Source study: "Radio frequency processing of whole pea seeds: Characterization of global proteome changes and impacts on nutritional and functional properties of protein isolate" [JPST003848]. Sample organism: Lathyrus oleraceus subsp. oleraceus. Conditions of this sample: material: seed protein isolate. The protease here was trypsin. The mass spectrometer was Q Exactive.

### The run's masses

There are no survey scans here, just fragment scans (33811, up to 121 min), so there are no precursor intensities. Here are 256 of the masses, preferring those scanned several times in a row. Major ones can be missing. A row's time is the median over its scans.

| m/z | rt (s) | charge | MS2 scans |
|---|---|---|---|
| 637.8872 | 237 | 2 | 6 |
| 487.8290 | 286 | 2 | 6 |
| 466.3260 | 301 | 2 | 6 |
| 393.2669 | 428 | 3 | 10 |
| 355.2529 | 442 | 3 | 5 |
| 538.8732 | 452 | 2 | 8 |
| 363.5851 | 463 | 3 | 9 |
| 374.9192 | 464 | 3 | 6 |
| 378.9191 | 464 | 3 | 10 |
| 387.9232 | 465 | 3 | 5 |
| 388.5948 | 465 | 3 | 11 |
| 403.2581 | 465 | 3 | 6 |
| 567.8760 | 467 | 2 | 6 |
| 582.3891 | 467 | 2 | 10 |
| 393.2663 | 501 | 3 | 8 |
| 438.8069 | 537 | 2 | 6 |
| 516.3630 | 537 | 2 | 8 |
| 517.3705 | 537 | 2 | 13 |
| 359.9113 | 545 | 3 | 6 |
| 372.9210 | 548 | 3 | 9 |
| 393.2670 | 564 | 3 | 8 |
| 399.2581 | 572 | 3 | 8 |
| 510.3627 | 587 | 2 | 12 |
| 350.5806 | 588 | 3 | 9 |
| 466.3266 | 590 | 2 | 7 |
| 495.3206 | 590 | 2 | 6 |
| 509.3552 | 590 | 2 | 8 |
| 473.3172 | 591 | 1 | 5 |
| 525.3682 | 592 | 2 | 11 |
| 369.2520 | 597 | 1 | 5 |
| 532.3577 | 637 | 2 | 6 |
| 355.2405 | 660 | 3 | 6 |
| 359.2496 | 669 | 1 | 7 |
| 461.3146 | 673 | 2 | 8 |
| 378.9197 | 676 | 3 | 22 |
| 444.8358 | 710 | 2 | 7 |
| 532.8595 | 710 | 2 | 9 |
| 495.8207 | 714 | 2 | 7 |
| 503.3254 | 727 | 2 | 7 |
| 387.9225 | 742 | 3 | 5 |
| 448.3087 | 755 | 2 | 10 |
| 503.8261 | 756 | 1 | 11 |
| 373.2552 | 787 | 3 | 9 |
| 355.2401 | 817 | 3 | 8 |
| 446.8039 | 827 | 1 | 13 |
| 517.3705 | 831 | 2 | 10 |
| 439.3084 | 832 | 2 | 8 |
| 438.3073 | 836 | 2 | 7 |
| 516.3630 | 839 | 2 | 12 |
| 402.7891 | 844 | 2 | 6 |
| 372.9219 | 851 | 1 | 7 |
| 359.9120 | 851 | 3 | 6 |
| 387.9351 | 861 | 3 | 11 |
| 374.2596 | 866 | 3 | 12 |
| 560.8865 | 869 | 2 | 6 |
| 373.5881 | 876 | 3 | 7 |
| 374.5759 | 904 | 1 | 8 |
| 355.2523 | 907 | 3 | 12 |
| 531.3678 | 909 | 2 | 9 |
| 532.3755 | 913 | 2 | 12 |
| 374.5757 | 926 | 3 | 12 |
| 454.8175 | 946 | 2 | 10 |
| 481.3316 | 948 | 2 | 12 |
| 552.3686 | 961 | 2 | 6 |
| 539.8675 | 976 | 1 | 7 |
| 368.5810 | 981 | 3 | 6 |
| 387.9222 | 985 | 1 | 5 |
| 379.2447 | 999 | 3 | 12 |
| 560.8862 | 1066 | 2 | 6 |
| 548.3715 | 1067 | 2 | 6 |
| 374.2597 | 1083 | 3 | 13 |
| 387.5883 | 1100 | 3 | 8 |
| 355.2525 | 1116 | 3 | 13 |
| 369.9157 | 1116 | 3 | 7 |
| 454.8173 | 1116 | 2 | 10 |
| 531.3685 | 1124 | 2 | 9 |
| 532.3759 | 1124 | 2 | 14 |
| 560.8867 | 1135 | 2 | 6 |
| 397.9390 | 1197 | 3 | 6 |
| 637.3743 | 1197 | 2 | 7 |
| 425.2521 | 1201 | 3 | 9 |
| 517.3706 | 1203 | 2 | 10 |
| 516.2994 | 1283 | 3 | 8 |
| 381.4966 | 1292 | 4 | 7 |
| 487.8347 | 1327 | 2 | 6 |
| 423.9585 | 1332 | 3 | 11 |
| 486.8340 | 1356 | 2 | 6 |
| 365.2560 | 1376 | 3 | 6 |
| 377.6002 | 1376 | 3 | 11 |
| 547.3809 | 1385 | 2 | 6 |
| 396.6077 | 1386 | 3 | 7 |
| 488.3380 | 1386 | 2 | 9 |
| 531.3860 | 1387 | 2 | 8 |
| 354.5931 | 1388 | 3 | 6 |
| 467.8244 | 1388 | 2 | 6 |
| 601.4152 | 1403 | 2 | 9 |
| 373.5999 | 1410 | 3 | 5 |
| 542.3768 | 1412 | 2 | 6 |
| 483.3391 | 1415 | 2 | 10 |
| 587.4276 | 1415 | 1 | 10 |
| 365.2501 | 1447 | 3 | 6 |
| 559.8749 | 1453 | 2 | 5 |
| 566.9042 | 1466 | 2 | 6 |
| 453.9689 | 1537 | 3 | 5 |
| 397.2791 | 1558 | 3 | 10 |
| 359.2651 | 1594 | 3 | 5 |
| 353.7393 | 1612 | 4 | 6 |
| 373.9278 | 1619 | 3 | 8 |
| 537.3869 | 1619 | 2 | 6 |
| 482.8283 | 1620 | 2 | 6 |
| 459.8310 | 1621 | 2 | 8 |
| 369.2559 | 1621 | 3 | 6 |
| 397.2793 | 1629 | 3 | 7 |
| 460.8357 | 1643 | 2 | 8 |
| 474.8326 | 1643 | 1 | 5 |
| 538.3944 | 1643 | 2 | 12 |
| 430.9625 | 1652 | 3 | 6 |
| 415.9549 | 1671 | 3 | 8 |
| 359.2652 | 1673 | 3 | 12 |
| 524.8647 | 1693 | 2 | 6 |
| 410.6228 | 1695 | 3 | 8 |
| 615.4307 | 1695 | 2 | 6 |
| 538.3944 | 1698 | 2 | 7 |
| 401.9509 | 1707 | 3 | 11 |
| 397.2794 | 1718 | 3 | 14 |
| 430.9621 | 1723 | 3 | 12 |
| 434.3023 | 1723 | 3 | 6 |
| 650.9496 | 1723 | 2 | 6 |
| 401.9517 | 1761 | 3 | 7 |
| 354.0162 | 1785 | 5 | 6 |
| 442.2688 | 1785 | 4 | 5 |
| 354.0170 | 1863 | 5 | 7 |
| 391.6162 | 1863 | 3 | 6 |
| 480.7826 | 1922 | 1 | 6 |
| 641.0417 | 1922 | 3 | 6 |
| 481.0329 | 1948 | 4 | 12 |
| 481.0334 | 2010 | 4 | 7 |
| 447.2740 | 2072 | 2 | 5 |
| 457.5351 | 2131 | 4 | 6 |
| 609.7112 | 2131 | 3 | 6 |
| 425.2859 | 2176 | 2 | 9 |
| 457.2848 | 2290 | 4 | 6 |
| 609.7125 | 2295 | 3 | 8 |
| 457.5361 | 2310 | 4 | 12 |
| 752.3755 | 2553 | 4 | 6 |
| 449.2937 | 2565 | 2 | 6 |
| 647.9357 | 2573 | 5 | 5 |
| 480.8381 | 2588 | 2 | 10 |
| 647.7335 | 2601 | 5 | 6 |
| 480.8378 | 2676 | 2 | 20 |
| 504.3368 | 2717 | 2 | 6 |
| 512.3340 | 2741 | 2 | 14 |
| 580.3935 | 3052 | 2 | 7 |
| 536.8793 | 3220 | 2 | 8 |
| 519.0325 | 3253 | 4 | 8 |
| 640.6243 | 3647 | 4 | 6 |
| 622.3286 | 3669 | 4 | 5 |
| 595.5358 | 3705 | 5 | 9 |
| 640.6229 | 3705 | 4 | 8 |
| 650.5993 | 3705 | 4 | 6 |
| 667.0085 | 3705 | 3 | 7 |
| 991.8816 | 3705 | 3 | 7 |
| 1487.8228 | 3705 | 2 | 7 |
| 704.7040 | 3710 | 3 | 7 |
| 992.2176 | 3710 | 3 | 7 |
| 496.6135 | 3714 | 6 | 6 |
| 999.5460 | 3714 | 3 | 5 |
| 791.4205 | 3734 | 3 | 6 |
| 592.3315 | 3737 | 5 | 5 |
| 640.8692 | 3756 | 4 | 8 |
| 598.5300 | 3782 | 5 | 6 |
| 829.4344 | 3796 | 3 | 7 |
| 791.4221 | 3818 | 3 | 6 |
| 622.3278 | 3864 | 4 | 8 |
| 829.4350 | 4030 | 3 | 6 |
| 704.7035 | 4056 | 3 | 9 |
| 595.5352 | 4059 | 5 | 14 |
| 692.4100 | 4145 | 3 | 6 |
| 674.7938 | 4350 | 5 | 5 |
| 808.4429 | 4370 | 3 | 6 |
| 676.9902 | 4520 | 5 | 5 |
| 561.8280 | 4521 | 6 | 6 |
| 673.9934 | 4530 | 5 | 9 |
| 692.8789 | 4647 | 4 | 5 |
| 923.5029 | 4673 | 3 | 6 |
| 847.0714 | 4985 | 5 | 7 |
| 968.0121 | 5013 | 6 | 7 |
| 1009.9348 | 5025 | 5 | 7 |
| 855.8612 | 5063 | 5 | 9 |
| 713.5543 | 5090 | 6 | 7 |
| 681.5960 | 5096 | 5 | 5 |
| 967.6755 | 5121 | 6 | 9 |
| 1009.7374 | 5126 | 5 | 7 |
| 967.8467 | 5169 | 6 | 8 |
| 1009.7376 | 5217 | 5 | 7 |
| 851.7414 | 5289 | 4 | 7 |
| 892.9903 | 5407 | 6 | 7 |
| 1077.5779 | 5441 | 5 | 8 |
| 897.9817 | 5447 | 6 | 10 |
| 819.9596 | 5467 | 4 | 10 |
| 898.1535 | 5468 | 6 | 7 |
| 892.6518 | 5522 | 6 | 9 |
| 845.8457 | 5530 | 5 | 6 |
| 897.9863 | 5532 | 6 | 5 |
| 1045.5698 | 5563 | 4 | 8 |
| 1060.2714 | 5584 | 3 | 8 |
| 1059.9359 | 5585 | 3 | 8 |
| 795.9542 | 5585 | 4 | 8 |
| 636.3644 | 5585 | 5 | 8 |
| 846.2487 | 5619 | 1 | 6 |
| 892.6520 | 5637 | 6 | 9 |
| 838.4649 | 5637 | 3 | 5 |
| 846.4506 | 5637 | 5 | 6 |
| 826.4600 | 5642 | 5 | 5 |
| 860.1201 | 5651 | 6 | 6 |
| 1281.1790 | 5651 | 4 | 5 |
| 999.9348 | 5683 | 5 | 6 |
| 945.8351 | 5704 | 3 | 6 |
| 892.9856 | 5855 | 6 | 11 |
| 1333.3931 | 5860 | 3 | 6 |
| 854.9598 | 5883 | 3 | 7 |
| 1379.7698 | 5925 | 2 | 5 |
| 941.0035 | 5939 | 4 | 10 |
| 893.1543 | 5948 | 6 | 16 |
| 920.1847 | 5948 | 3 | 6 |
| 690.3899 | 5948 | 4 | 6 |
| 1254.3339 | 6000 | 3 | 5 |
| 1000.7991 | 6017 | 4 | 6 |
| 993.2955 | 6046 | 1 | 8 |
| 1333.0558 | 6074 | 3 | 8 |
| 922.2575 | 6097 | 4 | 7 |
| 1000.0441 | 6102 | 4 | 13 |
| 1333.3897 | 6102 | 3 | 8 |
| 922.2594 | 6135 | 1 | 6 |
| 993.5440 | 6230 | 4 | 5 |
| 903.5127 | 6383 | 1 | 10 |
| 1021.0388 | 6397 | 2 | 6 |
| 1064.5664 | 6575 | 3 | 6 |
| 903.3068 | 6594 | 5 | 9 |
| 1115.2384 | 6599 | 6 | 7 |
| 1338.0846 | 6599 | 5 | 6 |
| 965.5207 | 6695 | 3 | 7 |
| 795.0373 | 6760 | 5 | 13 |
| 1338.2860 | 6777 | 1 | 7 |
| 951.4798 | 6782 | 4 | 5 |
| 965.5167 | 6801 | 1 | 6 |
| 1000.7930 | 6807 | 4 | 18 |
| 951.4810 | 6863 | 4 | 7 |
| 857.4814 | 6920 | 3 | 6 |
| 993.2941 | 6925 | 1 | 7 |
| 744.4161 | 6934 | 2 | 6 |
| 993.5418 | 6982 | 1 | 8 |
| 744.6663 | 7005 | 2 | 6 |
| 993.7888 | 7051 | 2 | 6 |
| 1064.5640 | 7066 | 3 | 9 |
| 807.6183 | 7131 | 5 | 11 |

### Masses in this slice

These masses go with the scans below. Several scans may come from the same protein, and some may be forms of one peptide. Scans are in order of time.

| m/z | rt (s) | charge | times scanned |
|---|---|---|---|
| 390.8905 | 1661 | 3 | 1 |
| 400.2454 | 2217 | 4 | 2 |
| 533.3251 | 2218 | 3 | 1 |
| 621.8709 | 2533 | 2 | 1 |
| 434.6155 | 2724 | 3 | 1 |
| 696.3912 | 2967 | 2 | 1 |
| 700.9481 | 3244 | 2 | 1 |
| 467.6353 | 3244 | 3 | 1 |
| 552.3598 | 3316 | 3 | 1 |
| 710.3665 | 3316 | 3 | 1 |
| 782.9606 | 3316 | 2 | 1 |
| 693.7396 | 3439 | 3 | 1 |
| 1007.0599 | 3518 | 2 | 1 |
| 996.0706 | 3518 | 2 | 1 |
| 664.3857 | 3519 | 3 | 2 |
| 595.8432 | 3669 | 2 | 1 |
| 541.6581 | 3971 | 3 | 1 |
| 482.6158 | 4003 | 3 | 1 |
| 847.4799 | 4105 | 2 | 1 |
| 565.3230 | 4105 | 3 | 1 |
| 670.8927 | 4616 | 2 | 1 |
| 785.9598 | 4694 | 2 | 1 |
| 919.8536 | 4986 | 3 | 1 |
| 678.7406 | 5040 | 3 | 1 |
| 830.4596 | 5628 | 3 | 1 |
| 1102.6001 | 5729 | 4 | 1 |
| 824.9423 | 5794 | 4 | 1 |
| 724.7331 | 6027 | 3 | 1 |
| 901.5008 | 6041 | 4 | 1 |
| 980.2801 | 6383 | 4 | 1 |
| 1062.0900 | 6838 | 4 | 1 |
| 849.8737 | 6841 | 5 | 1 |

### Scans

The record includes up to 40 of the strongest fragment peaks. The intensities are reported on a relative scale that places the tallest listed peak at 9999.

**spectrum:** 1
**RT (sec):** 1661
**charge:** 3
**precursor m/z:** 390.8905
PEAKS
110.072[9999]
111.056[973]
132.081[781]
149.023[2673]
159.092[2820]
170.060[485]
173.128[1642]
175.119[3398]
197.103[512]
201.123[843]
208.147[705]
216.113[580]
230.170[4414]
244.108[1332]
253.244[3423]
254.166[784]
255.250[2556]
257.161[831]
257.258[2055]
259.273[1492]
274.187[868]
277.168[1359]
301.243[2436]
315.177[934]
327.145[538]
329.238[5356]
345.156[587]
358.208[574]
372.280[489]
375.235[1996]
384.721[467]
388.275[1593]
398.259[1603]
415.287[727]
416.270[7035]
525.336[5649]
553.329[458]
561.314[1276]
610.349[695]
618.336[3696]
Best match: (tmt)-VSHGWTVR
Probability: 99%
Interpreted peaks:
110.072	immonium H
416.270	b2
525.336	a3
329.238	b1
230.170	intact tag
618.336	y5
175.119	y1
159.092	immonium W
301.243	a1
375.235	y3
173.128	TV-CO internal
398.259	b2-H2O
388.275	a2
277.168	b3++
244.108	GW internal
561.314	y4
274.187	y2
201.123	TV internal
257.161	y2-NH3
610.349	b4
345.156	GWT internal
216.113	GW-CO internal
358.208	y3-NH3
327.145	GWT-H2O internal
553.329	b3

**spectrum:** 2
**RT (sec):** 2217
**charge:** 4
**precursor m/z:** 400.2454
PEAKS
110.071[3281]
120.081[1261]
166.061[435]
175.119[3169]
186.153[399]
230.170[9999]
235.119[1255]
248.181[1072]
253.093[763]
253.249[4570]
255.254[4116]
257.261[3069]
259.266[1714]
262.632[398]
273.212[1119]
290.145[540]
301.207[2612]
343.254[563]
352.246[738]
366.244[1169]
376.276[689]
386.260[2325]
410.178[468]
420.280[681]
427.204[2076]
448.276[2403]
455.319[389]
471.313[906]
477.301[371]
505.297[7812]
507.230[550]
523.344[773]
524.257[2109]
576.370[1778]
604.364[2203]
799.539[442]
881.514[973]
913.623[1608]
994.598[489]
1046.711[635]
Best match: (tmt)-AFGVIK(tmt)PHDR
Probability: 99%
Interpreted peaks:
230.170	intact tag
505.297	b3
110.071	immonium H
175.119	y1
301.207	b1
448.276	b2
604.364	b4
524.257	y4
427.204	y3
576.370	a4
120.081	immonium F
235.119	PH internal
273.212	a1
881.514	y5
253.093	HD internal
420.280	a2
507.230	y4-NH3
290.145	y2
994.598	y6
410.178	y3-NH3
262.632	y4++
455.319	K(tmt)P internal
477.301	a3

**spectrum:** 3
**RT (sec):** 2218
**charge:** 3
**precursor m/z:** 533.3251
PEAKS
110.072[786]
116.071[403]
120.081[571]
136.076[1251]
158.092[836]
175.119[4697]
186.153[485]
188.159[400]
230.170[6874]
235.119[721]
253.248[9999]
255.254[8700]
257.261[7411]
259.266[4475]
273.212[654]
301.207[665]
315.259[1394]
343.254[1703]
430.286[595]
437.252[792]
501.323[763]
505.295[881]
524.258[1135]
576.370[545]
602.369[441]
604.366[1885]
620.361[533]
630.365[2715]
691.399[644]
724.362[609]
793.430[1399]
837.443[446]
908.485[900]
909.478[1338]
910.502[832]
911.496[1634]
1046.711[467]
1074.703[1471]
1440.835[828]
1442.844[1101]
The same neutral mass as scan 2, in a different charge state and at about the same time. The peaks in common include scan 2's b1, b3, b4, y1 and y4.
Best match: (tmt)-AFGVIK(tmt)PHDR
Probability: 99%
Interpreted peaks:
230.170	intact tag
175.119	y1
604.366	b4
1074.703	b6
524.258	y4
505.295	b3
158.092	y1-NH3
110.072	immonium H
301.207	b1
273.212	a1
120.081	immonium F
576.370	a4
1046.711	a6
Probable second peptide in the scan: (tmt)-LSAEYVR (2+, m/z 533.81): b2 430.286, y3 437.252, b3 501.323, b4 630.365, y6 724.362, b5 793.430

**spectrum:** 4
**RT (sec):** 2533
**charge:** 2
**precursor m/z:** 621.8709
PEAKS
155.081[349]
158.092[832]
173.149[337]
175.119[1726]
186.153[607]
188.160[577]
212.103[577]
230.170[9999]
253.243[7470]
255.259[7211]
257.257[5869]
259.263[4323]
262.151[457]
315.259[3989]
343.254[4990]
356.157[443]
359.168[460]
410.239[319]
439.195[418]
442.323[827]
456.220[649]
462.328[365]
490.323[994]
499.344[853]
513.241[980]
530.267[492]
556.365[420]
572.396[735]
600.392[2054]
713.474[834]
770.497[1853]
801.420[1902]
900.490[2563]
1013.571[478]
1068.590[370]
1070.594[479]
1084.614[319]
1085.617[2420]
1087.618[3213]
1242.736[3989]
Best match: (tmt)-IVGTLGPNSR
Probability: 99%
Interpreted peaks:
230.170	intact tag
343.254	b1
315.259	a1
1242.736	parent
900.490	y9
600.392	b4
801.420	y8
770.497	b6
175.119	y1
513.241	y5-NH3
499.344	b3
713.474	b5
158.092	y1-NH3
442.323	b2
572.396	a4
456.220	y4-NH3
530.267	y5
359.168	y3-NH3
262.151	y2
356.157	GPNS internal

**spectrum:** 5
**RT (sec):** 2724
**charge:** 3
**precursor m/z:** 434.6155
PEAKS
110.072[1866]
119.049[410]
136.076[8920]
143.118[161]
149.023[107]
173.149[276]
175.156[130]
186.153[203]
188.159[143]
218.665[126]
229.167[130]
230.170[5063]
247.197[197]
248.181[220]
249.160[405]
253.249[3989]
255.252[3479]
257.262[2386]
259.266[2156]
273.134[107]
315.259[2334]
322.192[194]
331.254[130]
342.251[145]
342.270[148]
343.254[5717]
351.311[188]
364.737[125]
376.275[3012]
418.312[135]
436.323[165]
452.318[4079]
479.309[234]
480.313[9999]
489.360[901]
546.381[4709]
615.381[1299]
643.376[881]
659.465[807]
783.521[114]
Best match: (tmt)-IHYIGLK(tmt)
Probability: 35%
Other candidates: (tmt)-LHYLGLK(tmt), 30%; (tmt)-IHYLGLK(tmt), 30%
I/L variants: identical fragment masses.
Interpreted peaks for the leading candidate:
480.313	b2
136.076	immonium Y
343.254	b1
230.170	intact tag
546.381	y3
452.318	a2
376.275	y1
315.259	a1
110.072	immonium H
615.381	a3
489.360	y2
643.376	b3
659.465	y4
322.192	b3++

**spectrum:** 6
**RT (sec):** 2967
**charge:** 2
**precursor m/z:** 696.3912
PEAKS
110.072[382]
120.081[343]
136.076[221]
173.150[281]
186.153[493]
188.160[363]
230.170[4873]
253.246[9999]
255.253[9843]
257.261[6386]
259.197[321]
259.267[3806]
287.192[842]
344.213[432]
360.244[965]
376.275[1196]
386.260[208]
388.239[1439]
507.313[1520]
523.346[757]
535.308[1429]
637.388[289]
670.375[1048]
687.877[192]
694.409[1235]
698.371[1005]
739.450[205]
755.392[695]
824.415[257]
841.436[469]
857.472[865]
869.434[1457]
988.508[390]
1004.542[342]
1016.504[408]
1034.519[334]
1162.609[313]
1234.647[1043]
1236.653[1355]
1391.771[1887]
Best match: (tmt)-GTFYGNFK(tmt)
Probability: 99%
Interpreted peaks:
230.170	intact tag
1391.771	parent
507.313	a3
869.434	b6
388.239	b2
535.308	b3
694.409	y4
376.275	y1
670.375	a4
698.371	b4
360.244	a2
857.472	y5
287.192	b1
523.346	y2
755.392	b5
841.436	a6
1016.504	b7
988.508	a7
120.081	immonium F
1004.542	y6
259.197	a1
637.388	y3
136.076	immonium Y
687.877	parent-NH3++

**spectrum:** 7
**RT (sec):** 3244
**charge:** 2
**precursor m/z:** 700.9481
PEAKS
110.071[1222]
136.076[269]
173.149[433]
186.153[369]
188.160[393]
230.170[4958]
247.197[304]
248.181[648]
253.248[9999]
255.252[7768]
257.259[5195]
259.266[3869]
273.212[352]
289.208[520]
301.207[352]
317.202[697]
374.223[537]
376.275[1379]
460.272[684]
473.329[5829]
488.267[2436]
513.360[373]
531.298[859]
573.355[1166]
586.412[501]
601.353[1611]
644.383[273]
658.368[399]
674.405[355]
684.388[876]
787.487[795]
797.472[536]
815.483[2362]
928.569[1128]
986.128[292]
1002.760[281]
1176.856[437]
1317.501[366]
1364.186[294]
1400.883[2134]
Best match: (tmt)-SGNITLLPK(tmt)
Probability: 99%
Interpreted peaks:
473.329	y2
230.170	intact tag
488.267	b3
815.483	b6
1400.883	parent
601.353	b4
376.275	y1
573.355	a4
928.569	b7
684.388	b5-H2O
787.487	a6
317.202	b1
460.272	a3
374.223	b2
797.472	b6-H2O
289.208	a1
586.412	y3

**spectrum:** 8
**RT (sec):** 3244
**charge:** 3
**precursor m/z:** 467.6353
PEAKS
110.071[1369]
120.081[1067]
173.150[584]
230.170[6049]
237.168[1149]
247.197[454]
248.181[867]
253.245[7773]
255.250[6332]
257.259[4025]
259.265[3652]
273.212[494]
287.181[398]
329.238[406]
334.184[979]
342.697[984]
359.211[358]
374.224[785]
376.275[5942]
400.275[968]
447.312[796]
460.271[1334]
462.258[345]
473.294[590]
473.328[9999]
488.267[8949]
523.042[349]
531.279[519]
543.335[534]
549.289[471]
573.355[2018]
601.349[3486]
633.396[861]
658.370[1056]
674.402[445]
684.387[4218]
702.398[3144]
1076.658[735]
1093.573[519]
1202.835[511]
The same neutral mass as scan 7, in a different charge state and at about the same time. The peaks in common include that scan's b2, b3, b4, y1 and y2.
Best match: (tmt)-SGNITLLPK(tmt)
Probability: 99%
Interpreted peaks:
473.328	y2
488.267	b3
230.170	intact tag
376.275	y1
684.387	b5-H2O
601.349	b4
702.398	b5
573.355	a4
460.271	a3
237.168	y2++
374.224	b2
674.402	a5

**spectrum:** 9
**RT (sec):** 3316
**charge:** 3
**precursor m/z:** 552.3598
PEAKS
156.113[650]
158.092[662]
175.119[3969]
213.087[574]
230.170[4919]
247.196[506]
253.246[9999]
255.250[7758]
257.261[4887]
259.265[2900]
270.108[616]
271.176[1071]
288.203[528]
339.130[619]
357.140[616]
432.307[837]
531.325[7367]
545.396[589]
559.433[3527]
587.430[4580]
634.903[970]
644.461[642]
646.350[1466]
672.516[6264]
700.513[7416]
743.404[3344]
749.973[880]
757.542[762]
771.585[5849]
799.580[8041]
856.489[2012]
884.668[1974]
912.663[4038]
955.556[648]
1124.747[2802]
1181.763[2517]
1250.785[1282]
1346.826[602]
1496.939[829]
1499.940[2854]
Best match: (tmt)-K(tmt)LVLPDGSVLR
Probability: 99%
Interpreted peaks:
799.580	b3
700.513	b2
531.325	y5
672.516	a2
771.585	a3
230.170	intact tag
587.430	b1
912.663	b4
175.119	y1
559.433	a1
743.404	y7
1124.747	b6
1181.763	b7
856.489	y8
884.668	a4
646.350	y6
1250.785	b8-H2O
271.176	y2-NH3
634.903	b8++
158.092	y1-NH3
955.556	y9
357.140	PDGS internal
270.108	PDG internal
213.087	PD internal
288.203	y2

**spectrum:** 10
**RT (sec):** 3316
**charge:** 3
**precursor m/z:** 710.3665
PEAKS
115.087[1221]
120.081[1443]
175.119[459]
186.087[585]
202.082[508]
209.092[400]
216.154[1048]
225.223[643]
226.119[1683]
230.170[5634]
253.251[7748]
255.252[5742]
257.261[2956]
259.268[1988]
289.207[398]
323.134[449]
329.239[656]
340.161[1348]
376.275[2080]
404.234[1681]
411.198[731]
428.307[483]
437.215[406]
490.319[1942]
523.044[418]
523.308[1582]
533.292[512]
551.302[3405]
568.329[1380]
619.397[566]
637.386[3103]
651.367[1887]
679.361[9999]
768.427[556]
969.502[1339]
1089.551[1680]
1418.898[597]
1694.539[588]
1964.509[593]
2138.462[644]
Best match: (tmt)-SSFQPQNAASNMFNK(tmt)
Probability: 99%
Interpreted peaks:
679.361	b4
230.170	intact tag
551.302	b3
637.386	y3
376.275	y1
490.319	y2
651.367	a4
226.119	QP internal
404.234	b2
1089.551	b8
523.308	a3
120.081	immonium F
340.161	PQN internal
969.502	y6
411.198	PQNA internal
186.087	NA internal
768.427	y4
533.292	b3-H2O
202.082	SN internal
289.207	a1

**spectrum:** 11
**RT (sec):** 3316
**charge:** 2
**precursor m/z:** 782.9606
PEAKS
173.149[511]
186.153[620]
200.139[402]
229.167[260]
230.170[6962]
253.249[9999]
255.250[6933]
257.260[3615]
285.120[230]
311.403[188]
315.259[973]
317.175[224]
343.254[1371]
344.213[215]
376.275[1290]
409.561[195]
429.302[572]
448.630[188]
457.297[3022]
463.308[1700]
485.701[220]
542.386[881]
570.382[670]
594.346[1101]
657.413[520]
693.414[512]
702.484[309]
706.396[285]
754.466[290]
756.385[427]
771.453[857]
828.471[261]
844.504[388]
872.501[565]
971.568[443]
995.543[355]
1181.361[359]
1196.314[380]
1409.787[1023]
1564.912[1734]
Best match: (tmt)-LNISNTVMSK(tmt)
Probability: 99%
Interpreted peaks:
230.170	intact tag
457.297	b2
1564.912	parent
463.308	y2
343.254	b1
376.275	y1
594.346	y3
315.259	a1
542.386	a3
771.453	b5
570.382	b3
429.302	a2
872.501	b6
657.413	b4
693.414	y4
971.568	b7
844.504	a6
995.543	y7

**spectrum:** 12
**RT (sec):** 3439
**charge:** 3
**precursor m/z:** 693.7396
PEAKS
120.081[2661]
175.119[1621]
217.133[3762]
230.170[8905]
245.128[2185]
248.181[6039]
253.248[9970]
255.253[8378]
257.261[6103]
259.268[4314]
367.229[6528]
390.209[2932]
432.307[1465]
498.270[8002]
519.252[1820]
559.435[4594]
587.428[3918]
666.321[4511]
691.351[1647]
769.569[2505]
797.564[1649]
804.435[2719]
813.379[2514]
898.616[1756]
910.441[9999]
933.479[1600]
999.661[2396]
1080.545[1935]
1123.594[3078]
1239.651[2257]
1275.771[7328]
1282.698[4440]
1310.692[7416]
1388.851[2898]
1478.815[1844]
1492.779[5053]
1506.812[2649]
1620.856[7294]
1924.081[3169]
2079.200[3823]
Best match: (tmt)-K(tmt)PLTTFELAQYGPR
Probability: 99%
Interpreted peaks:
230.170	intact tag
1275.771	b7
1492.779	y13
559.435	a1
587.428	b1
2079.200	parent
1388.851	b8
804.435	y7
120.081	immonium F
769.569	a3
999.661	b5
1080.545	y9
898.616	b4
797.564	b3
691.351	y6
175.119	y1
933.479	y8

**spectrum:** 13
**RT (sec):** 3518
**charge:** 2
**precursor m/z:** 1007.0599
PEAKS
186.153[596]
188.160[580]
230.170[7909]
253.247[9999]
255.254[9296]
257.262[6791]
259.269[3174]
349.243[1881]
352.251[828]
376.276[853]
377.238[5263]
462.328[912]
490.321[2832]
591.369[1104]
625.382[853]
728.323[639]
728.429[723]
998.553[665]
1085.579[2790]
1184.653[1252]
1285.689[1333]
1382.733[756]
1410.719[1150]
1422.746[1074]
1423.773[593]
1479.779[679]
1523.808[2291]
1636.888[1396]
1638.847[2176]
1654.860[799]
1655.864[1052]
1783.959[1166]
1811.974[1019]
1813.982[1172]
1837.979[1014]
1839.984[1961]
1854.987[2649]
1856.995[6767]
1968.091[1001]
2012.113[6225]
Best match: (tmt)-FITHTVPFSEINK(tmt), carrying a sodium ion in place of a proton (+21.982 Da) at an undetermined site
Probability: 90%
Interpreted peaks:
230.170	intact tag
377.238	b1
490.321	b2
1085.579	y7
1523.808	b11
349.243	a1
1636.888	y12
1285.689	y9
1184.653	y8
1410.719	b10
591.369	b3
1422.746	y10
462.328	a2
376.276	y1
1382.733	a10
728.429	b4
998.553	parent-NH3++

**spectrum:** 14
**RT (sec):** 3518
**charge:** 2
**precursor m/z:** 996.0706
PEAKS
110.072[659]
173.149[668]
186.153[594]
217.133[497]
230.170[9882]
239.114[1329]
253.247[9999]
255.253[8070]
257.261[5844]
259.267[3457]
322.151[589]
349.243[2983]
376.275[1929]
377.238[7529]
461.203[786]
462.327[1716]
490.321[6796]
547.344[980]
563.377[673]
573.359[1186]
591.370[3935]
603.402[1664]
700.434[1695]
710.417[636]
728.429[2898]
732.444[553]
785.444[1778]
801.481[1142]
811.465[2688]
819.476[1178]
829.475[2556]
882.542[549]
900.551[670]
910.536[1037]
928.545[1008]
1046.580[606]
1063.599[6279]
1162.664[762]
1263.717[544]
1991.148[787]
Against scan 13, the neutral mass is about 21.98 Da lighter. Recurring here: that scan's b1, b2, b3, b4 and y1. Shifted by that mass: that scan's y7 to 1063.599, y8 to 1162.664, y9 to 1263.717.
Best match: (tmt)-FITHTVPFSEINK(tmt)
Probability: 99%
Interpreted peaks:
230.170	intact tag
377.238	b1
490.321	b2
1063.599	y7
591.370	b3
349.243	a1
728.429	b4
811.465	b5-H2O
829.475	b5
376.275	y1
462.327	a2
700.434	a4
603.402	y3
239.114	TH internal
573.359	b3-H2O
819.476	y5
801.481	a5
910.536	b6-H2O
928.545	b6
461.203	PFSE internal
1162.664	y8
563.377	a3
900.551	a6
110.072	immonium H
710.417	b4-H2O
1046.580	y7-NH3
732.444	y4
1263.717	y9

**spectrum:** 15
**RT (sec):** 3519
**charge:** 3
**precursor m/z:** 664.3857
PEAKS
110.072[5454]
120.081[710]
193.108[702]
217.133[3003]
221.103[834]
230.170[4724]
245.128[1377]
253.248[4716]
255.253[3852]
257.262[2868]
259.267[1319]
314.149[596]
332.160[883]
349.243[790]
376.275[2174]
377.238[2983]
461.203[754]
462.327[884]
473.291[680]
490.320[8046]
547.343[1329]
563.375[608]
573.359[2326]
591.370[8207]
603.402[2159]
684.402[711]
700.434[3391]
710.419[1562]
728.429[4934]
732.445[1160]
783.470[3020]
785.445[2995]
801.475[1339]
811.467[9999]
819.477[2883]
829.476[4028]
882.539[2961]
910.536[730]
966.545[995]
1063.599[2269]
Same neutral mass as scan 14, at another charge and at about the same time. The peaks in common include scan 14's b3, b4, b5, y1, y3, y4, y5 and y7.
Best match: (tmt)-FITHTVPFSEINK(tmt)
Probability: 99%
Interpreted peaks:
811.467	b5-H2O
591.370	b3
490.320	b2
110.072	immonium H
728.429	b4
230.170	intact tag
829.476	b5
700.434	a4
217.133	PF-CO internal
377.238	b1
819.477	y5
573.359	b3-H2O
1063.599	y7
376.275	y1
603.402	y3
710.419	b4-H2O
245.128	PF internal
732.445	y4
966.545	y6
462.327	a2
332.160	PFS internal
349.243	a1
461.203	PFSE internal
910.536	b6-H2O
120.081	immonium F
473.291	y2-NH3
563.375	a3
314.149	PFS-H2O internal

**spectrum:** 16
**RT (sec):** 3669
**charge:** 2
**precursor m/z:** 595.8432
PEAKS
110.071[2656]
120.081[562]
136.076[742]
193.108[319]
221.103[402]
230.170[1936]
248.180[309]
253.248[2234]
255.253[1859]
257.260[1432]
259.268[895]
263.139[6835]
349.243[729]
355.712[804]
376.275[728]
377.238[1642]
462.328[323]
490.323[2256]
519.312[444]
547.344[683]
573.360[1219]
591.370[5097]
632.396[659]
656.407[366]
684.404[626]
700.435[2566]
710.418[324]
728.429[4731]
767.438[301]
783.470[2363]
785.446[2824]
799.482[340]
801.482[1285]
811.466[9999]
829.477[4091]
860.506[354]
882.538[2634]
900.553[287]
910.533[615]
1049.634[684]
Relative to scan 14, the neutral mass is about 800.45 Da lighter. The peaks in common include scan 14's b1, b2, b3, b4 and b5. Moved by the same mass: scan 14's y7 to 263.139 (y2 here).
Best match: (tmt)-FITHTVPF
Probability: 99%
Interpreted peaks:
811.466	b5-H2O
263.139	y2
591.370	b3
728.429	b4
829.477	b5
110.071	immonium H
700.435	a4
490.323	b2
230.170	intact tag
377.238	b1
801.482	a5
573.360	b3-H2O
355.712	b4-H2O++
349.243	a1
910.533	b6-H2O
120.081	immonium F
710.418	b4-H2O
462.328	a2

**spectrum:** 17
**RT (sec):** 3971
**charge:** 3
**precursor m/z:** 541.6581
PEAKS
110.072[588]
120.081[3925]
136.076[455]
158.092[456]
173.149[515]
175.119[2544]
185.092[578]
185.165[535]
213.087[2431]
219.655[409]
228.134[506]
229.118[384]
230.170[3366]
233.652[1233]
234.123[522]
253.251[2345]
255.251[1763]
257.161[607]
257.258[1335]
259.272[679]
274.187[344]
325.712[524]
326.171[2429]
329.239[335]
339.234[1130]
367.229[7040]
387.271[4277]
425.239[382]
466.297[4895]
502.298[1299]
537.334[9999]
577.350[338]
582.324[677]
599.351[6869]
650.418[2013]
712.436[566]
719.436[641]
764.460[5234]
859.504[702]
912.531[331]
Best match: (tmt)-HVALNFLPDLVR
Probability: 99%
Interpreted peaks:
537.334	b3
367.229	b1
599.351	y5
764.460	b5
466.297	b2
387.271	y3
120.081	immonium F
230.170	intact tag
175.119	y1
213.087	PD internal
326.171	LPD internal
650.418	b4
502.298	y4
233.652	b2++
339.234	a1
859.504	y7
582.324	y5-NH3
257.161	y2-NH3
110.072	immonium H
185.092	PD-CO internal
712.436	y6
325.712	b4++
228.134	LN internal
158.092	y1-NH3
229.118	DL internal
425.239	PDLV internal
274.187	y2

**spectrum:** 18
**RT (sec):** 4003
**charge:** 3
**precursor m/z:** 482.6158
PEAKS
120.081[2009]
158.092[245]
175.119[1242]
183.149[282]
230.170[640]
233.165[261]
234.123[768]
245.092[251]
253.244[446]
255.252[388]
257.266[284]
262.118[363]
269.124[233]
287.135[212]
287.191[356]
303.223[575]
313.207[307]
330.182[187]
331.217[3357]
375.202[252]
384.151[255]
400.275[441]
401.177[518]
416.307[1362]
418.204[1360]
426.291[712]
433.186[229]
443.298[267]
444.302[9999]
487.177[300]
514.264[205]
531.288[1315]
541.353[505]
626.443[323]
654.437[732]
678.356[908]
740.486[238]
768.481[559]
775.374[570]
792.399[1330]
Best match: (tmt)-TLPINFLNER
Probability: 99%
Interpreted peaks:
444.302	b2
331.217	b1
120.081	immonium F
416.307	a2
418.204	y3
792.399	y6
531.288	y4
175.119	y1
678.356	y5
234.123	NF-CO internal
654.437	b4
426.291	b2-H2O
230.170	intact tag
303.223	a1
775.374	y6-NH3
768.481	b5
401.177	y3-NH3
541.353	b3
262.118	NF internal
626.443	a4
375.202	INF internal
158.092	y1-NH3
740.486	a5
287.135	y2-NH3
514.264	y4-NH3

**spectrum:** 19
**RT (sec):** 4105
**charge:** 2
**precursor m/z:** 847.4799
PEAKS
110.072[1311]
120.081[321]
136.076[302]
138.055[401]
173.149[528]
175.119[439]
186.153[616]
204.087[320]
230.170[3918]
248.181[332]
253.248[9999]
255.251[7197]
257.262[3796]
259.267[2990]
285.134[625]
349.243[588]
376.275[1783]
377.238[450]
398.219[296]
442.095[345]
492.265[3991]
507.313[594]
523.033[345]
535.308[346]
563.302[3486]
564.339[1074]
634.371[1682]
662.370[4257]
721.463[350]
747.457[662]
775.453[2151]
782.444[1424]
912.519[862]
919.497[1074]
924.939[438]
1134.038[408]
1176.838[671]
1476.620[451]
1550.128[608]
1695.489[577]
Best match: (tmt)-FDAVIHFAGMK(tmt)
Probability: 99%
Interpreted peaks:
662.370	b4
492.265	b2
230.170	intact tag
563.302	b3
775.453	b5
376.275	y1
634.371	a4
782.444	y5
110.072	immonium H
564.339	y3
919.497	y6
912.519	b6
747.457	a5
507.313	y2
349.243	a1
377.238	b1
535.308	a3
120.081	immonium F
398.219	IHF internal

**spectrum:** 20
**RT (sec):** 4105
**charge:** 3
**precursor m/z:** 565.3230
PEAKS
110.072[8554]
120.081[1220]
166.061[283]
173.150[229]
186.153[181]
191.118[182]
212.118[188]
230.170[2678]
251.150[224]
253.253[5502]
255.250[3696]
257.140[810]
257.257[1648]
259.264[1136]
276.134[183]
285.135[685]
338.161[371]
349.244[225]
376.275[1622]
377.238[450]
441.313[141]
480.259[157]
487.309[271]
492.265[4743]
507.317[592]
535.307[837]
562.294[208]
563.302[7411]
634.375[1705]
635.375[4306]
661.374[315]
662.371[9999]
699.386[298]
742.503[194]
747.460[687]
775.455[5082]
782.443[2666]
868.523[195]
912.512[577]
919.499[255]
The same neutral mass as scan 19, at another charge and at about the same time. Shared peaks include that scan's b3, b4, b5, b6, y1, y2, y5 and y6.
Best match: (tmt)-FDAVIHFAGMK(tmt)
Probability: 99%
Interpreted peaks:
662.371	b4
110.072	immonium H
563.302	b3
775.455	b5
492.265	b2
635.375	y4
230.170	intact tag
782.443	y5
634.375	a4
376.275	y1
120.081	immonium F
535.307	a3
257.140	HF-CO internal
747.460	a5
285.135	HF internal
507.317	y2
912.512	b6
377.238	b1
919.499	y6
349.244	a1
251.150	IH internal
276.134	FAG internal

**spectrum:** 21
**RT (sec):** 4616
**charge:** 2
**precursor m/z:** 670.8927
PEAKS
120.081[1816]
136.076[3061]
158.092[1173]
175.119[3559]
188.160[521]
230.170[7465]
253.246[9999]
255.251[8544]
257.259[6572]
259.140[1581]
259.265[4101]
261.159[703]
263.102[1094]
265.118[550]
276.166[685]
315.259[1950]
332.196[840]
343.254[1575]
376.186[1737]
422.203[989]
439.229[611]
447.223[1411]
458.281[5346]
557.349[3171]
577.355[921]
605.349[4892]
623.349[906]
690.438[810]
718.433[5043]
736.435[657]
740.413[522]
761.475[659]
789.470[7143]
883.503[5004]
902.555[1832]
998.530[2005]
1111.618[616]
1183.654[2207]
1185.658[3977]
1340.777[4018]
Best match: (tmt)-IDFLALYTR
Probability: 99%
Interpreted peaks:
230.170	intact tag
789.470	b5
458.281	b2
718.433	b4
883.503	y7
605.349	b3
1340.777	parent
175.119	y1
136.076	immonium Y
998.530	y8
315.259	a1
902.555	b6
120.081	immonium F
376.186	DFL internal
259.140	y2-NH3
343.254	b1
447.223	DFLA internal
158.092	y1-NH3
263.102	DF internal
422.203	y3-NH3
577.355	a3
623.349	y5
332.196	FLA internal
690.438	a4
261.159	FL internal
276.166	y2
761.475	a5
736.435	y6
439.229	y3
265.118	YT internal

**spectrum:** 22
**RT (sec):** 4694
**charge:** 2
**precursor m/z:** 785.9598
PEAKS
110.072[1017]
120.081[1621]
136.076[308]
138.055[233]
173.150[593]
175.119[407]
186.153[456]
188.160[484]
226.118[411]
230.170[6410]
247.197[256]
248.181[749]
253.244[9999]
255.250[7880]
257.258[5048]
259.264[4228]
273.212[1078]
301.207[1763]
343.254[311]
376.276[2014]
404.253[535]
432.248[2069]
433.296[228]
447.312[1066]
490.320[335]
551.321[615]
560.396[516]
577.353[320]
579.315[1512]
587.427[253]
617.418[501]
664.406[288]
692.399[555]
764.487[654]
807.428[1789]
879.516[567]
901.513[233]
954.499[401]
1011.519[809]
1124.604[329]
Best match: (tmt)-AMFIDFGLAK(tmt)
Probability: 99%
Interpreted peaks:
230.170	intact tag
432.248	b2
376.276	y1
807.428	b5
301.207	b1
120.081	immonium F
579.315	b3
273.212	a1
447.312	y2
1011.519	b7
764.487	y5
551.321	a3
879.516	y6
692.399	b4
404.253	a2
560.396	y3
617.418	y4
954.499	b6
1124.604	b8
664.406	a4

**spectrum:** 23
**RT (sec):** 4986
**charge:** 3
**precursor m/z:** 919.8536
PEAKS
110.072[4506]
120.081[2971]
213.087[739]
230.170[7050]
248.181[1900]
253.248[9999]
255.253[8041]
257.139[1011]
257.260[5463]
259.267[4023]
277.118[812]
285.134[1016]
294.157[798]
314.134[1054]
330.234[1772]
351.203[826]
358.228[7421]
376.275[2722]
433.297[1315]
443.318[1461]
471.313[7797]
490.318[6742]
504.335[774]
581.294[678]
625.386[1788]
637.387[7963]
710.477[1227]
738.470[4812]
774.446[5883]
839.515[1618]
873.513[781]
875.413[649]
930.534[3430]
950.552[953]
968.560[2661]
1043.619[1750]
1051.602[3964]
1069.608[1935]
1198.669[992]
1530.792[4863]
Best match: (tmt)-QIPGLTETFENAALIGVHFGGK(tmt)
Probability: 99%
Interpreted peaks:
637.387	y4
471.313	b2
358.228	b1
230.170	intact tag
490.318	y3
774.446	y5
1530.792	b12
738.470	b5
110.072	immonium H
1051.602	b8-H2O
930.534	y7
120.081	immonium F
376.275	y1
968.560	b7
1069.608	b8
625.386	b4
330.234	a1
1043.619	y8
839.515	b6
443.318	a2
433.297	y2
710.477	a5
285.134	HF internal
257.139	HF-CO internal
1198.669	b9-H2O
950.552	b7-H2O
277.118	FE internal
294.157	GVH internal
873.513	y6

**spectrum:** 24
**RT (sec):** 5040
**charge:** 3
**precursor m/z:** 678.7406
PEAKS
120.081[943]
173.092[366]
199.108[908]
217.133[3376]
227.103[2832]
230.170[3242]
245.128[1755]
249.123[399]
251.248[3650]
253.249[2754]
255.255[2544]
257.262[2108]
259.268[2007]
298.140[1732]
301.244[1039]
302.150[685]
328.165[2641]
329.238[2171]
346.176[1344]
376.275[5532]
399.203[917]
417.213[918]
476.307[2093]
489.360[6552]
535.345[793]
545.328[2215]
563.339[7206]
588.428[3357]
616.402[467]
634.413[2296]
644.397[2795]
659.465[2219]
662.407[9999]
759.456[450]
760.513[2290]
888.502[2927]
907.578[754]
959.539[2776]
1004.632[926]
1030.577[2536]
Best match: (tmt)-VFSVPEAAPFTAVLK(tmt)
Probability: 99%
Interpreted peaks:
662.407	b4
563.339	b3
489.360	y2
376.275	y1
217.133	PF-CO internal
588.428	y3
230.170	intact tag
888.502	b6
227.103	PE internal
644.397	b4-H2O
959.539	b7
328.165	PFT-H2O internal
1030.577	b8
634.413	a4
760.513	y5
659.465	y4
545.328	b3-H2O
329.238	b1
476.307	b2
245.128	PF internal
298.140	PEA internal
346.176	PFT internal
301.244	a1
120.081	immonium F
1004.632	y7
417.213	APFT internal
199.108	PE-CO internal
535.345	a3
907.578	y6
759.456	b5
249.123	FT internal
173.092	TA internal

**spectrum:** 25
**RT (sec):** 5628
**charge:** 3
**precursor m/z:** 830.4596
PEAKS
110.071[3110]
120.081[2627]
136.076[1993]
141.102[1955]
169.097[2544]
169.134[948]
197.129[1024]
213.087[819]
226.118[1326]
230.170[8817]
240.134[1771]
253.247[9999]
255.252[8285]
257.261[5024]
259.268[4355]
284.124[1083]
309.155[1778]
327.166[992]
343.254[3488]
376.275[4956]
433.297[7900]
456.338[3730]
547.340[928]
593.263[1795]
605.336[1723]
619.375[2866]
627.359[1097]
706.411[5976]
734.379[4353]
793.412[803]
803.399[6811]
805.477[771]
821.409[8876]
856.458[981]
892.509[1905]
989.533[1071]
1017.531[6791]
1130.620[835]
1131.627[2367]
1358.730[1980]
Best match: [+229.1629]-LIC[+45.9877]ESPVLLDPAASVSWGK[+229.1629]
Probability: 90%
Interpreted peaks:
821.409	b5
230.170	intact tag
433.297	y2
803.399	b5-H2O
1017.531	b7
706.411	y4
376.275	y1
734.379	b4
456.338	b2
343.254	b1
619.375	y3
169.097	PA internal
1131.627	y9
1358.730	b10
141.102	PA-CO internal
892.509	y6
240.134	PAA internal
605.336	b3
284.124	DPA internal
989.533	a7
197.129	PV internal
327.166	PAAS internal
169.134	PV-CO internal
1130.620	b8
213.087	DP internal
793.412	a5
805.477	y5

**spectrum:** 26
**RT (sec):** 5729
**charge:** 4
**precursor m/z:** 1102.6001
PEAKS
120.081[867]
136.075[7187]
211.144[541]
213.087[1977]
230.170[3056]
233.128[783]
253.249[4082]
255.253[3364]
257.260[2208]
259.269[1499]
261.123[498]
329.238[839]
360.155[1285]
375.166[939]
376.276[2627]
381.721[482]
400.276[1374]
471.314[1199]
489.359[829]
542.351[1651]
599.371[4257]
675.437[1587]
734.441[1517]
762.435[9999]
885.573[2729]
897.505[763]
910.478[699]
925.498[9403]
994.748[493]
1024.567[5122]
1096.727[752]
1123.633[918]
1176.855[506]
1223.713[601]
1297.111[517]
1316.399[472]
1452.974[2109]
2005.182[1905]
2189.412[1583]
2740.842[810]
Best match: (tmt)-VAAAGYYVVVPDFFNGEPYNPENPDK(tmt)PLPIWIK(tmt)
Probability: 90%
Interpreted peaks:
762.435	b6
925.498	b7
136.075	immonium Y
1024.567	b8
599.371	b5
230.170	intact tag
885.573	y5
376.276	y1
1452.974	y8
213.087	PD internal
2005.182	y13
542.351	b4
675.437	y3
734.441	a6
400.276	b2
360.155	PDF internal
471.314	b3
375.166	PYN internal
1123.633	b9
120.081	immonium F
329.238	b1
489.359	y2
233.128	PY-CO internal
897.505	a7
910.478	PENPDK(tmt) internal
211.144	PL internal
261.123	PY internal

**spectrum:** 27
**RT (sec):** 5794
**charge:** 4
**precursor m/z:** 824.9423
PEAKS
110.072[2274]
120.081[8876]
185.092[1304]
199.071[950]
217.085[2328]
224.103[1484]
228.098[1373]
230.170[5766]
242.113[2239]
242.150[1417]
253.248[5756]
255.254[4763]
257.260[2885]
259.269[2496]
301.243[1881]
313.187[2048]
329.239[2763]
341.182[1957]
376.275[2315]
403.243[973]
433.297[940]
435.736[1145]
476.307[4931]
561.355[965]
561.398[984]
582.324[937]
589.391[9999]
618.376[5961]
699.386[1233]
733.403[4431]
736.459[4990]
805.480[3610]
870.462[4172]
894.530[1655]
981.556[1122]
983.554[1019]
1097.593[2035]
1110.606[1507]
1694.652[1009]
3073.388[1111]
Best match: (tmt)-VFLFSASEFDPSGVLQFVNLHDGGQK(tmt)
Probability: 99%
Interpreted peaks:
589.391	b3
120.081	immonium F
618.376	y4
230.170	intact tag
736.459	b4
476.307	b2
733.403	y5
870.462	y6
805.480	b5-H2O
329.239	b1
376.275	y1
110.072	immonium H
242.113	PSG internal
1097.593	y8
341.182	PSGV internal
301.243	a1
894.530	b6
1110.606	b8
224.103	PSG-H2O internal
242.150	LQ internal
185.092	PS internal
435.736	y6++
981.556	b7
983.554	y7
561.398	a3
561.355	y3
582.324	PSGVLQ internal

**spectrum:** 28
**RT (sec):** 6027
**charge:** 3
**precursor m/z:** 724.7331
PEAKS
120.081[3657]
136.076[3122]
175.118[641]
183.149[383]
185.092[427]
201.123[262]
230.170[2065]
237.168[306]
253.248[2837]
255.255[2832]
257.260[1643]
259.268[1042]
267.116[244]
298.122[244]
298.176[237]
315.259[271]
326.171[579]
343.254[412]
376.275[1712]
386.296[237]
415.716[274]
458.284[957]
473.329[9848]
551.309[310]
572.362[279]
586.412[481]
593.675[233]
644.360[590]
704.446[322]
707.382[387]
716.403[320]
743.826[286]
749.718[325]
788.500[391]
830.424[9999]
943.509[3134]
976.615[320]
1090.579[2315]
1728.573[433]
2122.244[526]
Best match: (tmt)-LDWADIFYMTTLPK(tmt)
Probability: 99%
Interpreted peaks:
830.424	b5
473.329	y2
120.081	immonium F
943.509	b6
136.076	immonium Y
1090.579	b7
230.170	intact tag
376.275	y1
458.284	b2
644.360	b3
586.412	y3
343.254	b1
788.500	y5
237.168	y2++
315.259	a1

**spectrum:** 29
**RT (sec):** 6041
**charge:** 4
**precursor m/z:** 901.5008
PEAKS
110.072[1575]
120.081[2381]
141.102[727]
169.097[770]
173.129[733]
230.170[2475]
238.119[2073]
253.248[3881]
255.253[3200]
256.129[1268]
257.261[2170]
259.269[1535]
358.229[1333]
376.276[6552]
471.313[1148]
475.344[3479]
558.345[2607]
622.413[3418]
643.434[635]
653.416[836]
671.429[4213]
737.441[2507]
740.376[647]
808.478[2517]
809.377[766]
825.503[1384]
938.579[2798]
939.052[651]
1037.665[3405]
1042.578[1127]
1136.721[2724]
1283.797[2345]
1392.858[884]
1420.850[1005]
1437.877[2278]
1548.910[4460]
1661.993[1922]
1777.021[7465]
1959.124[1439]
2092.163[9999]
Best match: (tmt)-QISLPGLVVFHQLDVTDPASITSFADFVK(tmt)
Probability: 99%
Interpreted peaks:
2092.163	b17
1777.021	b14
376.276	y1
1548.910	b12
671.429	b4
475.344	y2
622.413	y3
1037.665	b8
938.579	b7
1136.721	b9
558.345	b3
808.478	y5
737.441	y4
230.170	intact tag
120.081	immonium F
1283.797	b10
238.119	PAS-H2O internal
1661.993	b13
110.072	immonium H
1959.124	b16-H2O
825.503	b6
358.229	b1
256.129	PAS internal
471.313	b2
1042.578	y7
1420.850	b11
1392.858	a11
653.416	b4-H2O
169.097	PA internal
141.102	PA-CO internal
643.434	a4

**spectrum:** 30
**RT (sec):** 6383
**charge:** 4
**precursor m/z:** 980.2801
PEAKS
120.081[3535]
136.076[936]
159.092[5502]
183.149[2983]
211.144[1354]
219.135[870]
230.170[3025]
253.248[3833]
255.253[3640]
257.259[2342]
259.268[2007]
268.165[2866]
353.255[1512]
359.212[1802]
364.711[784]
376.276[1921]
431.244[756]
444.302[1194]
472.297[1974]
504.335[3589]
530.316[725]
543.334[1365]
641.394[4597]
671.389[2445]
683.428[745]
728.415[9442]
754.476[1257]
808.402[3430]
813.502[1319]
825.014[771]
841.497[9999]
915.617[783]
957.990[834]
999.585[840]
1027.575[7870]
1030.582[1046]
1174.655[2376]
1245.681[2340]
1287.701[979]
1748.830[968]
Best match: (tmt)-EIAQGIWFAPIGLLDMFNTGGAVEQFEIHQK(tmt)
Probability: 90%
Interpreted peaks:
841.497	b6
728.415	b5
1027.575	b7
159.092	immonium W
641.394	y3
504.335	y2
120.081	immonium F
230.170	intact tag
183.149	PI-CO internal
268.165	PIG internal
671.389	b4
1174.655	b8
1245.681	b9
472.297	b2
376.276	y1
359.212	b1
543.334	b3
211.144	PI internal
813.502	a6
754.476	y4
444.302	a2
1030.582	y6
1287.701	y8
999.585	a7

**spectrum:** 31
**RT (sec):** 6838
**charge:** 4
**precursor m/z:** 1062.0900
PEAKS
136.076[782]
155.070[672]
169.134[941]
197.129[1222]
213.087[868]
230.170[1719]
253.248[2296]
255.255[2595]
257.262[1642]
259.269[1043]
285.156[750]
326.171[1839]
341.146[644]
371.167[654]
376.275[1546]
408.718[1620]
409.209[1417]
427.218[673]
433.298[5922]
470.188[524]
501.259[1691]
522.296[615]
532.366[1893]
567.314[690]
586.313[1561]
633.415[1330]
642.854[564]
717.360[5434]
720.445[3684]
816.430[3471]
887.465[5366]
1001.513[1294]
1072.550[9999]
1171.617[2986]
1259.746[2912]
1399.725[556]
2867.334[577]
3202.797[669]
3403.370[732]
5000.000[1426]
Best match: (tmt)-AEATDVANAVLDGSDAILLGAETLIGLYPVETISTVGK(tmt)
Probability: 90%
Interpreted peaks:
1072.550	b9
433.298	y2
717.360	b5
887.465	b7
720.445	y5
816.430	b6
1171.617	b10
1259.746	y10
532.366	y3
326.171	PVE internal
230.170	intact tag
376.275	y1
633.415	y4
1001.513	b8
197.129	PV internal
169.134	PV-CO internal
136.076	immonium Y
285.156	VAN internal
427.218	PVET internal
1399.725	b12

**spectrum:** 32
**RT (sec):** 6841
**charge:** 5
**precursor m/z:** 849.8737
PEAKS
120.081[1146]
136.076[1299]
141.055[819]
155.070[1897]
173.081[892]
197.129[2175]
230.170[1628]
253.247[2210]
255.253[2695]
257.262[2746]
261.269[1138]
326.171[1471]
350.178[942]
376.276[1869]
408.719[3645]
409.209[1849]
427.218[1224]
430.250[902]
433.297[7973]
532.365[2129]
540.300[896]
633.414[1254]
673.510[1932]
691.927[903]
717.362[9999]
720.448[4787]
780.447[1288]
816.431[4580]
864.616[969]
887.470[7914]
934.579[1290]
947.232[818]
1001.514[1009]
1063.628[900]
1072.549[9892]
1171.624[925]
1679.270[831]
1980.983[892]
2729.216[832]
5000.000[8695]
Same neutral mass as scan 31, in a different charge state and at about the same time. Recurring here: that scan's b8, b9, b10, y1, y2, y3, y4 and y5.
Best match: (tmt)-AEATDVANAVLDGSDAILLGAETLIGLYPVETISTVGK(tmt)
Probability: 90%
Interpreted peaks:
717.362	b5
1072.549	b9
433.297	y2
887.470	b7
720.448	y5
816.431	b6
197.129	PV internal
532.365	y3
376.276	y1
230.170	intact tag
326.171	PVE internal
136.076	immonium Y
934.579	y7
633.414	y4
427.218	PVET internal
1001.514	b8
1171.624	b10
430.250	b2
1063.628	y8
540.300	PVETI internal

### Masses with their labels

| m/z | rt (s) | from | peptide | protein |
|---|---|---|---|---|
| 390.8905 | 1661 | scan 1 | (tmt)-VSHGWTVR | Dienelactone hydrolase domain-containing protein (A0A9D4XAN3) |
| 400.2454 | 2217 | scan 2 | (tmt)-AFGVIK(tmt)PHDR | Pyruvate kinase (A0A9D5A6L6) |
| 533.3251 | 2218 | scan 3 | (tmt)-AFGVIK(tmt)PHDR | Pyruvate kinase (A0A9D5A6L6) |
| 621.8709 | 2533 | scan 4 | (tmt)-IVGTLGPNSR | Pyruvate kinase (A0A9D5A6L6) |
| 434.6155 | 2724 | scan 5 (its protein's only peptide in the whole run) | (tmt)-IHYIGLK(tmt) (I or L uncertain) | Hexosyltransferase (A0A9D4WQV8) (rests on one peptide) |
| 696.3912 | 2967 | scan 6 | (tmt)-GTFYGNFK(tmt) | Alcohol dehydrogenase 1 (A0A9D5AHH6) |
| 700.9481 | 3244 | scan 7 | (tmt)-SGNITLLPK(tmt) | galactinol--sucrose galactosyltransferase (A0A9D5A611) |
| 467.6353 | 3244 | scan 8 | (tmt)-SGNITLLPK(tmt) | galactinol--sucrose galactosyltransferase (A0A9D5A611) |
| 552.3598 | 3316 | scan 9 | (tmt)-K(tmt)LVLPDGSVLR | galactinol--sucrose galactosyltransferase (A0A9D5A611) |
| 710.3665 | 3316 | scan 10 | (tmt)-SSFQPQNAASNMFNK(tmt) | UDP-glucose 4-epimerase (A0A9D5BDK5) |
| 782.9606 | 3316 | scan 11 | (tmt)-LNISNTVMSK(tmt) | glutamine--tRNA ligase (A0A9D4WII4) |
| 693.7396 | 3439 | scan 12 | (tmt)-K(tmt)PLTTFELAQYGPR | Tocopherol cyclase (A0A9D5ACW0) |
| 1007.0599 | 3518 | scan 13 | (tmt)-FITHTVPFSEINK(tmt) with a sodium ion in place of a proton (+21.982 Da) (unlocalised) | Alcohol dehydrogenase 1 (A0A9D5AHH6) |
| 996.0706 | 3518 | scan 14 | (tmt)-FITHTVPFSEINK(tmt) | Alcohol dehydrogenase 1 (A0A9D5AHH6) |
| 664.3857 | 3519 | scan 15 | (tmt)-FITHTVPFSEINK(tmt) | Alcohol dehydrogenase 1 (A0A9D5AHH6) |
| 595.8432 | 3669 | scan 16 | (tmt)-FITHTVPF | Alcohol dehydrogenase 1 (A0A9D5AHH6) |
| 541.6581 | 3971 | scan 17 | (tmt)-HVALNFLPDLVR | Importin N-terminal domain-containing protein (A0A9D4XN97) |
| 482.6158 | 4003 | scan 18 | (tmt)-TLPINFLNER | Alcohol dehydrogenase 1 (A0A9D5AHH6) |
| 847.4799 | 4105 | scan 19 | (tmt)-FDAVIHFAGMK(tmt) | UDP-glucose 4-epimerase (A0A9D5BDK5) |
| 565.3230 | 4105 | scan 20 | (tmt)-FDAVIHFAGMK(tmt) | UDP-glucose 4-epimerase (A0A9D5BDK5) |
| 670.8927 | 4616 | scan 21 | (tmt)-IDFLALYTR | Pyruvate kinase (A0A9D5A6L6) |
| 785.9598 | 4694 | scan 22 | (tmt)-AMFIDFGLAK(tmt) | glutamine--tRNA ligase (A0A9D4WII4) |
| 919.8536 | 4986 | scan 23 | (tmt)-QIPGLTETFENAALIGVHFGGK(tmt) | Tocopherol cyclase (A0A9D5ACW0) |
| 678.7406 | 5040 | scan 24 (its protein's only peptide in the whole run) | (tmt)-VFSVPEAAPFTAVLK(tmt) | Ubiquitin-fold modifier 1 (A0A9D4YAE4) (rests on one peptide) |
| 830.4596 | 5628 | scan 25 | [+229.1629]-LIC[+45.9877]ESPVLLDPAASVSWGK[+229.1629] | Importin N-terminal domain-containing protein (A0A9D4XN97) |
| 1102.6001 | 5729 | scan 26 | (tmt)-VAAAGYYVVVPDFFNGEPYNPENPDK(tmt)PLPIWIK(tmt) | Dienelactone hydrolase domain-containing protein (A0A9D4XAN3) |
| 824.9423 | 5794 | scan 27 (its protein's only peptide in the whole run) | (tmt)-VFLFSASEFDPSGVLQFVNLHDGGQK(tmt) | Protein kinase domain-containing protein (A0A9D5BBJ6) (rests on one peptide) |
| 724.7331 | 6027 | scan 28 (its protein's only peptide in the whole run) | (tmt)-LDWADIFYMTTLPK(tmt) | Fe2OG dioxygenase domain-containing protein (A0A9D4YL65) (rests on one peptide) |
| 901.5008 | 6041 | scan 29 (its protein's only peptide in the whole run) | (tmt)-QISLPGLVVFHQLDVTDPASITSFADFVK(tmt) | Short-chain dehydrogenase/reductase (A0A9D4XKH2) (rests on one peptide) |
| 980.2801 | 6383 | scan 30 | (tmt)-EIAQGIWFAPIGLLDMFNTGGAVEQFEIHQK(tmt) | galactinol--sucrose galactosyltransferase (A0A9D5A611) |
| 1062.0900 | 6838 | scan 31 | (tmt)-AEATDVANAVLDGSDAILLGAETLIGLYPVETISTVGK(tmt) | Pyruvate kinase (A0A9D5A6L6) |
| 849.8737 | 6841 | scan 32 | (tmt)-AEATDVANAVLDGSDAILLGAETLIGLYPVETISTVGK(tmt) | Pyruvate kinase (A0A9D5A6L6) |

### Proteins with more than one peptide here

- Scans 1 and 26: 2 peptides of Dienelactone hydrolase domain-containing protein (KIW84_041101, A0A9D4XAN3). These scans cover residues 63-95 and 203-210 of its 238 residues.
- Scans 2, 3, 4, 21, 31 and 32: 4 peptides of Pyruvate kinase (KIW84_064783, A0A9D5A6L6). These scans cover residues 32-41, 221-229, 327-364 and 497-506 of its 526 residues.
- Scans 6, 13, 14, 15, 16 and 18: 4 peptides of Alcohol dehydrogenase 1 (KIW84_052486, A0A9D5AHH6). These scans cover residues 308-317, 321-328 and 350-362 of its 381 residues.
- Scans 7, 8, 9 and 30: 3 peptides of galactinol--sucrose galactosyltransferase (KIW84_062841, A0A9D5A611). These scans cover residues 546-556, 650-658 and 681-711 of its 776 residues.
- Scans 10, 19 and 20: 2 peptides of UDP-glucose 4-epimerase (KIW84_025439, A0A9D5BDK5). These scans cover residues 30-44 and 120-130 of its 389 residues.
- Scans 11 and 22: 2 peptides of glutamine--tRNA ligase (KIW84_066056, A0A9D4WII4). These scans cover residues 290-299 and 499-508 of its 794 residues.
- Scans 12 and 23: 2 peptides of Tocopherol cyclase (KIW84_050747, A0A9D5ACW0). These scans cover residues 125-138 and 331-352 of its 491 residues.
- Scans 17 and 25: 2 peptides of Importin N-terminal domain-containing protein (KIW84_045479, A0A9D4XN97). These scans cover residues 501-512 and 849-867 of its 970 residues.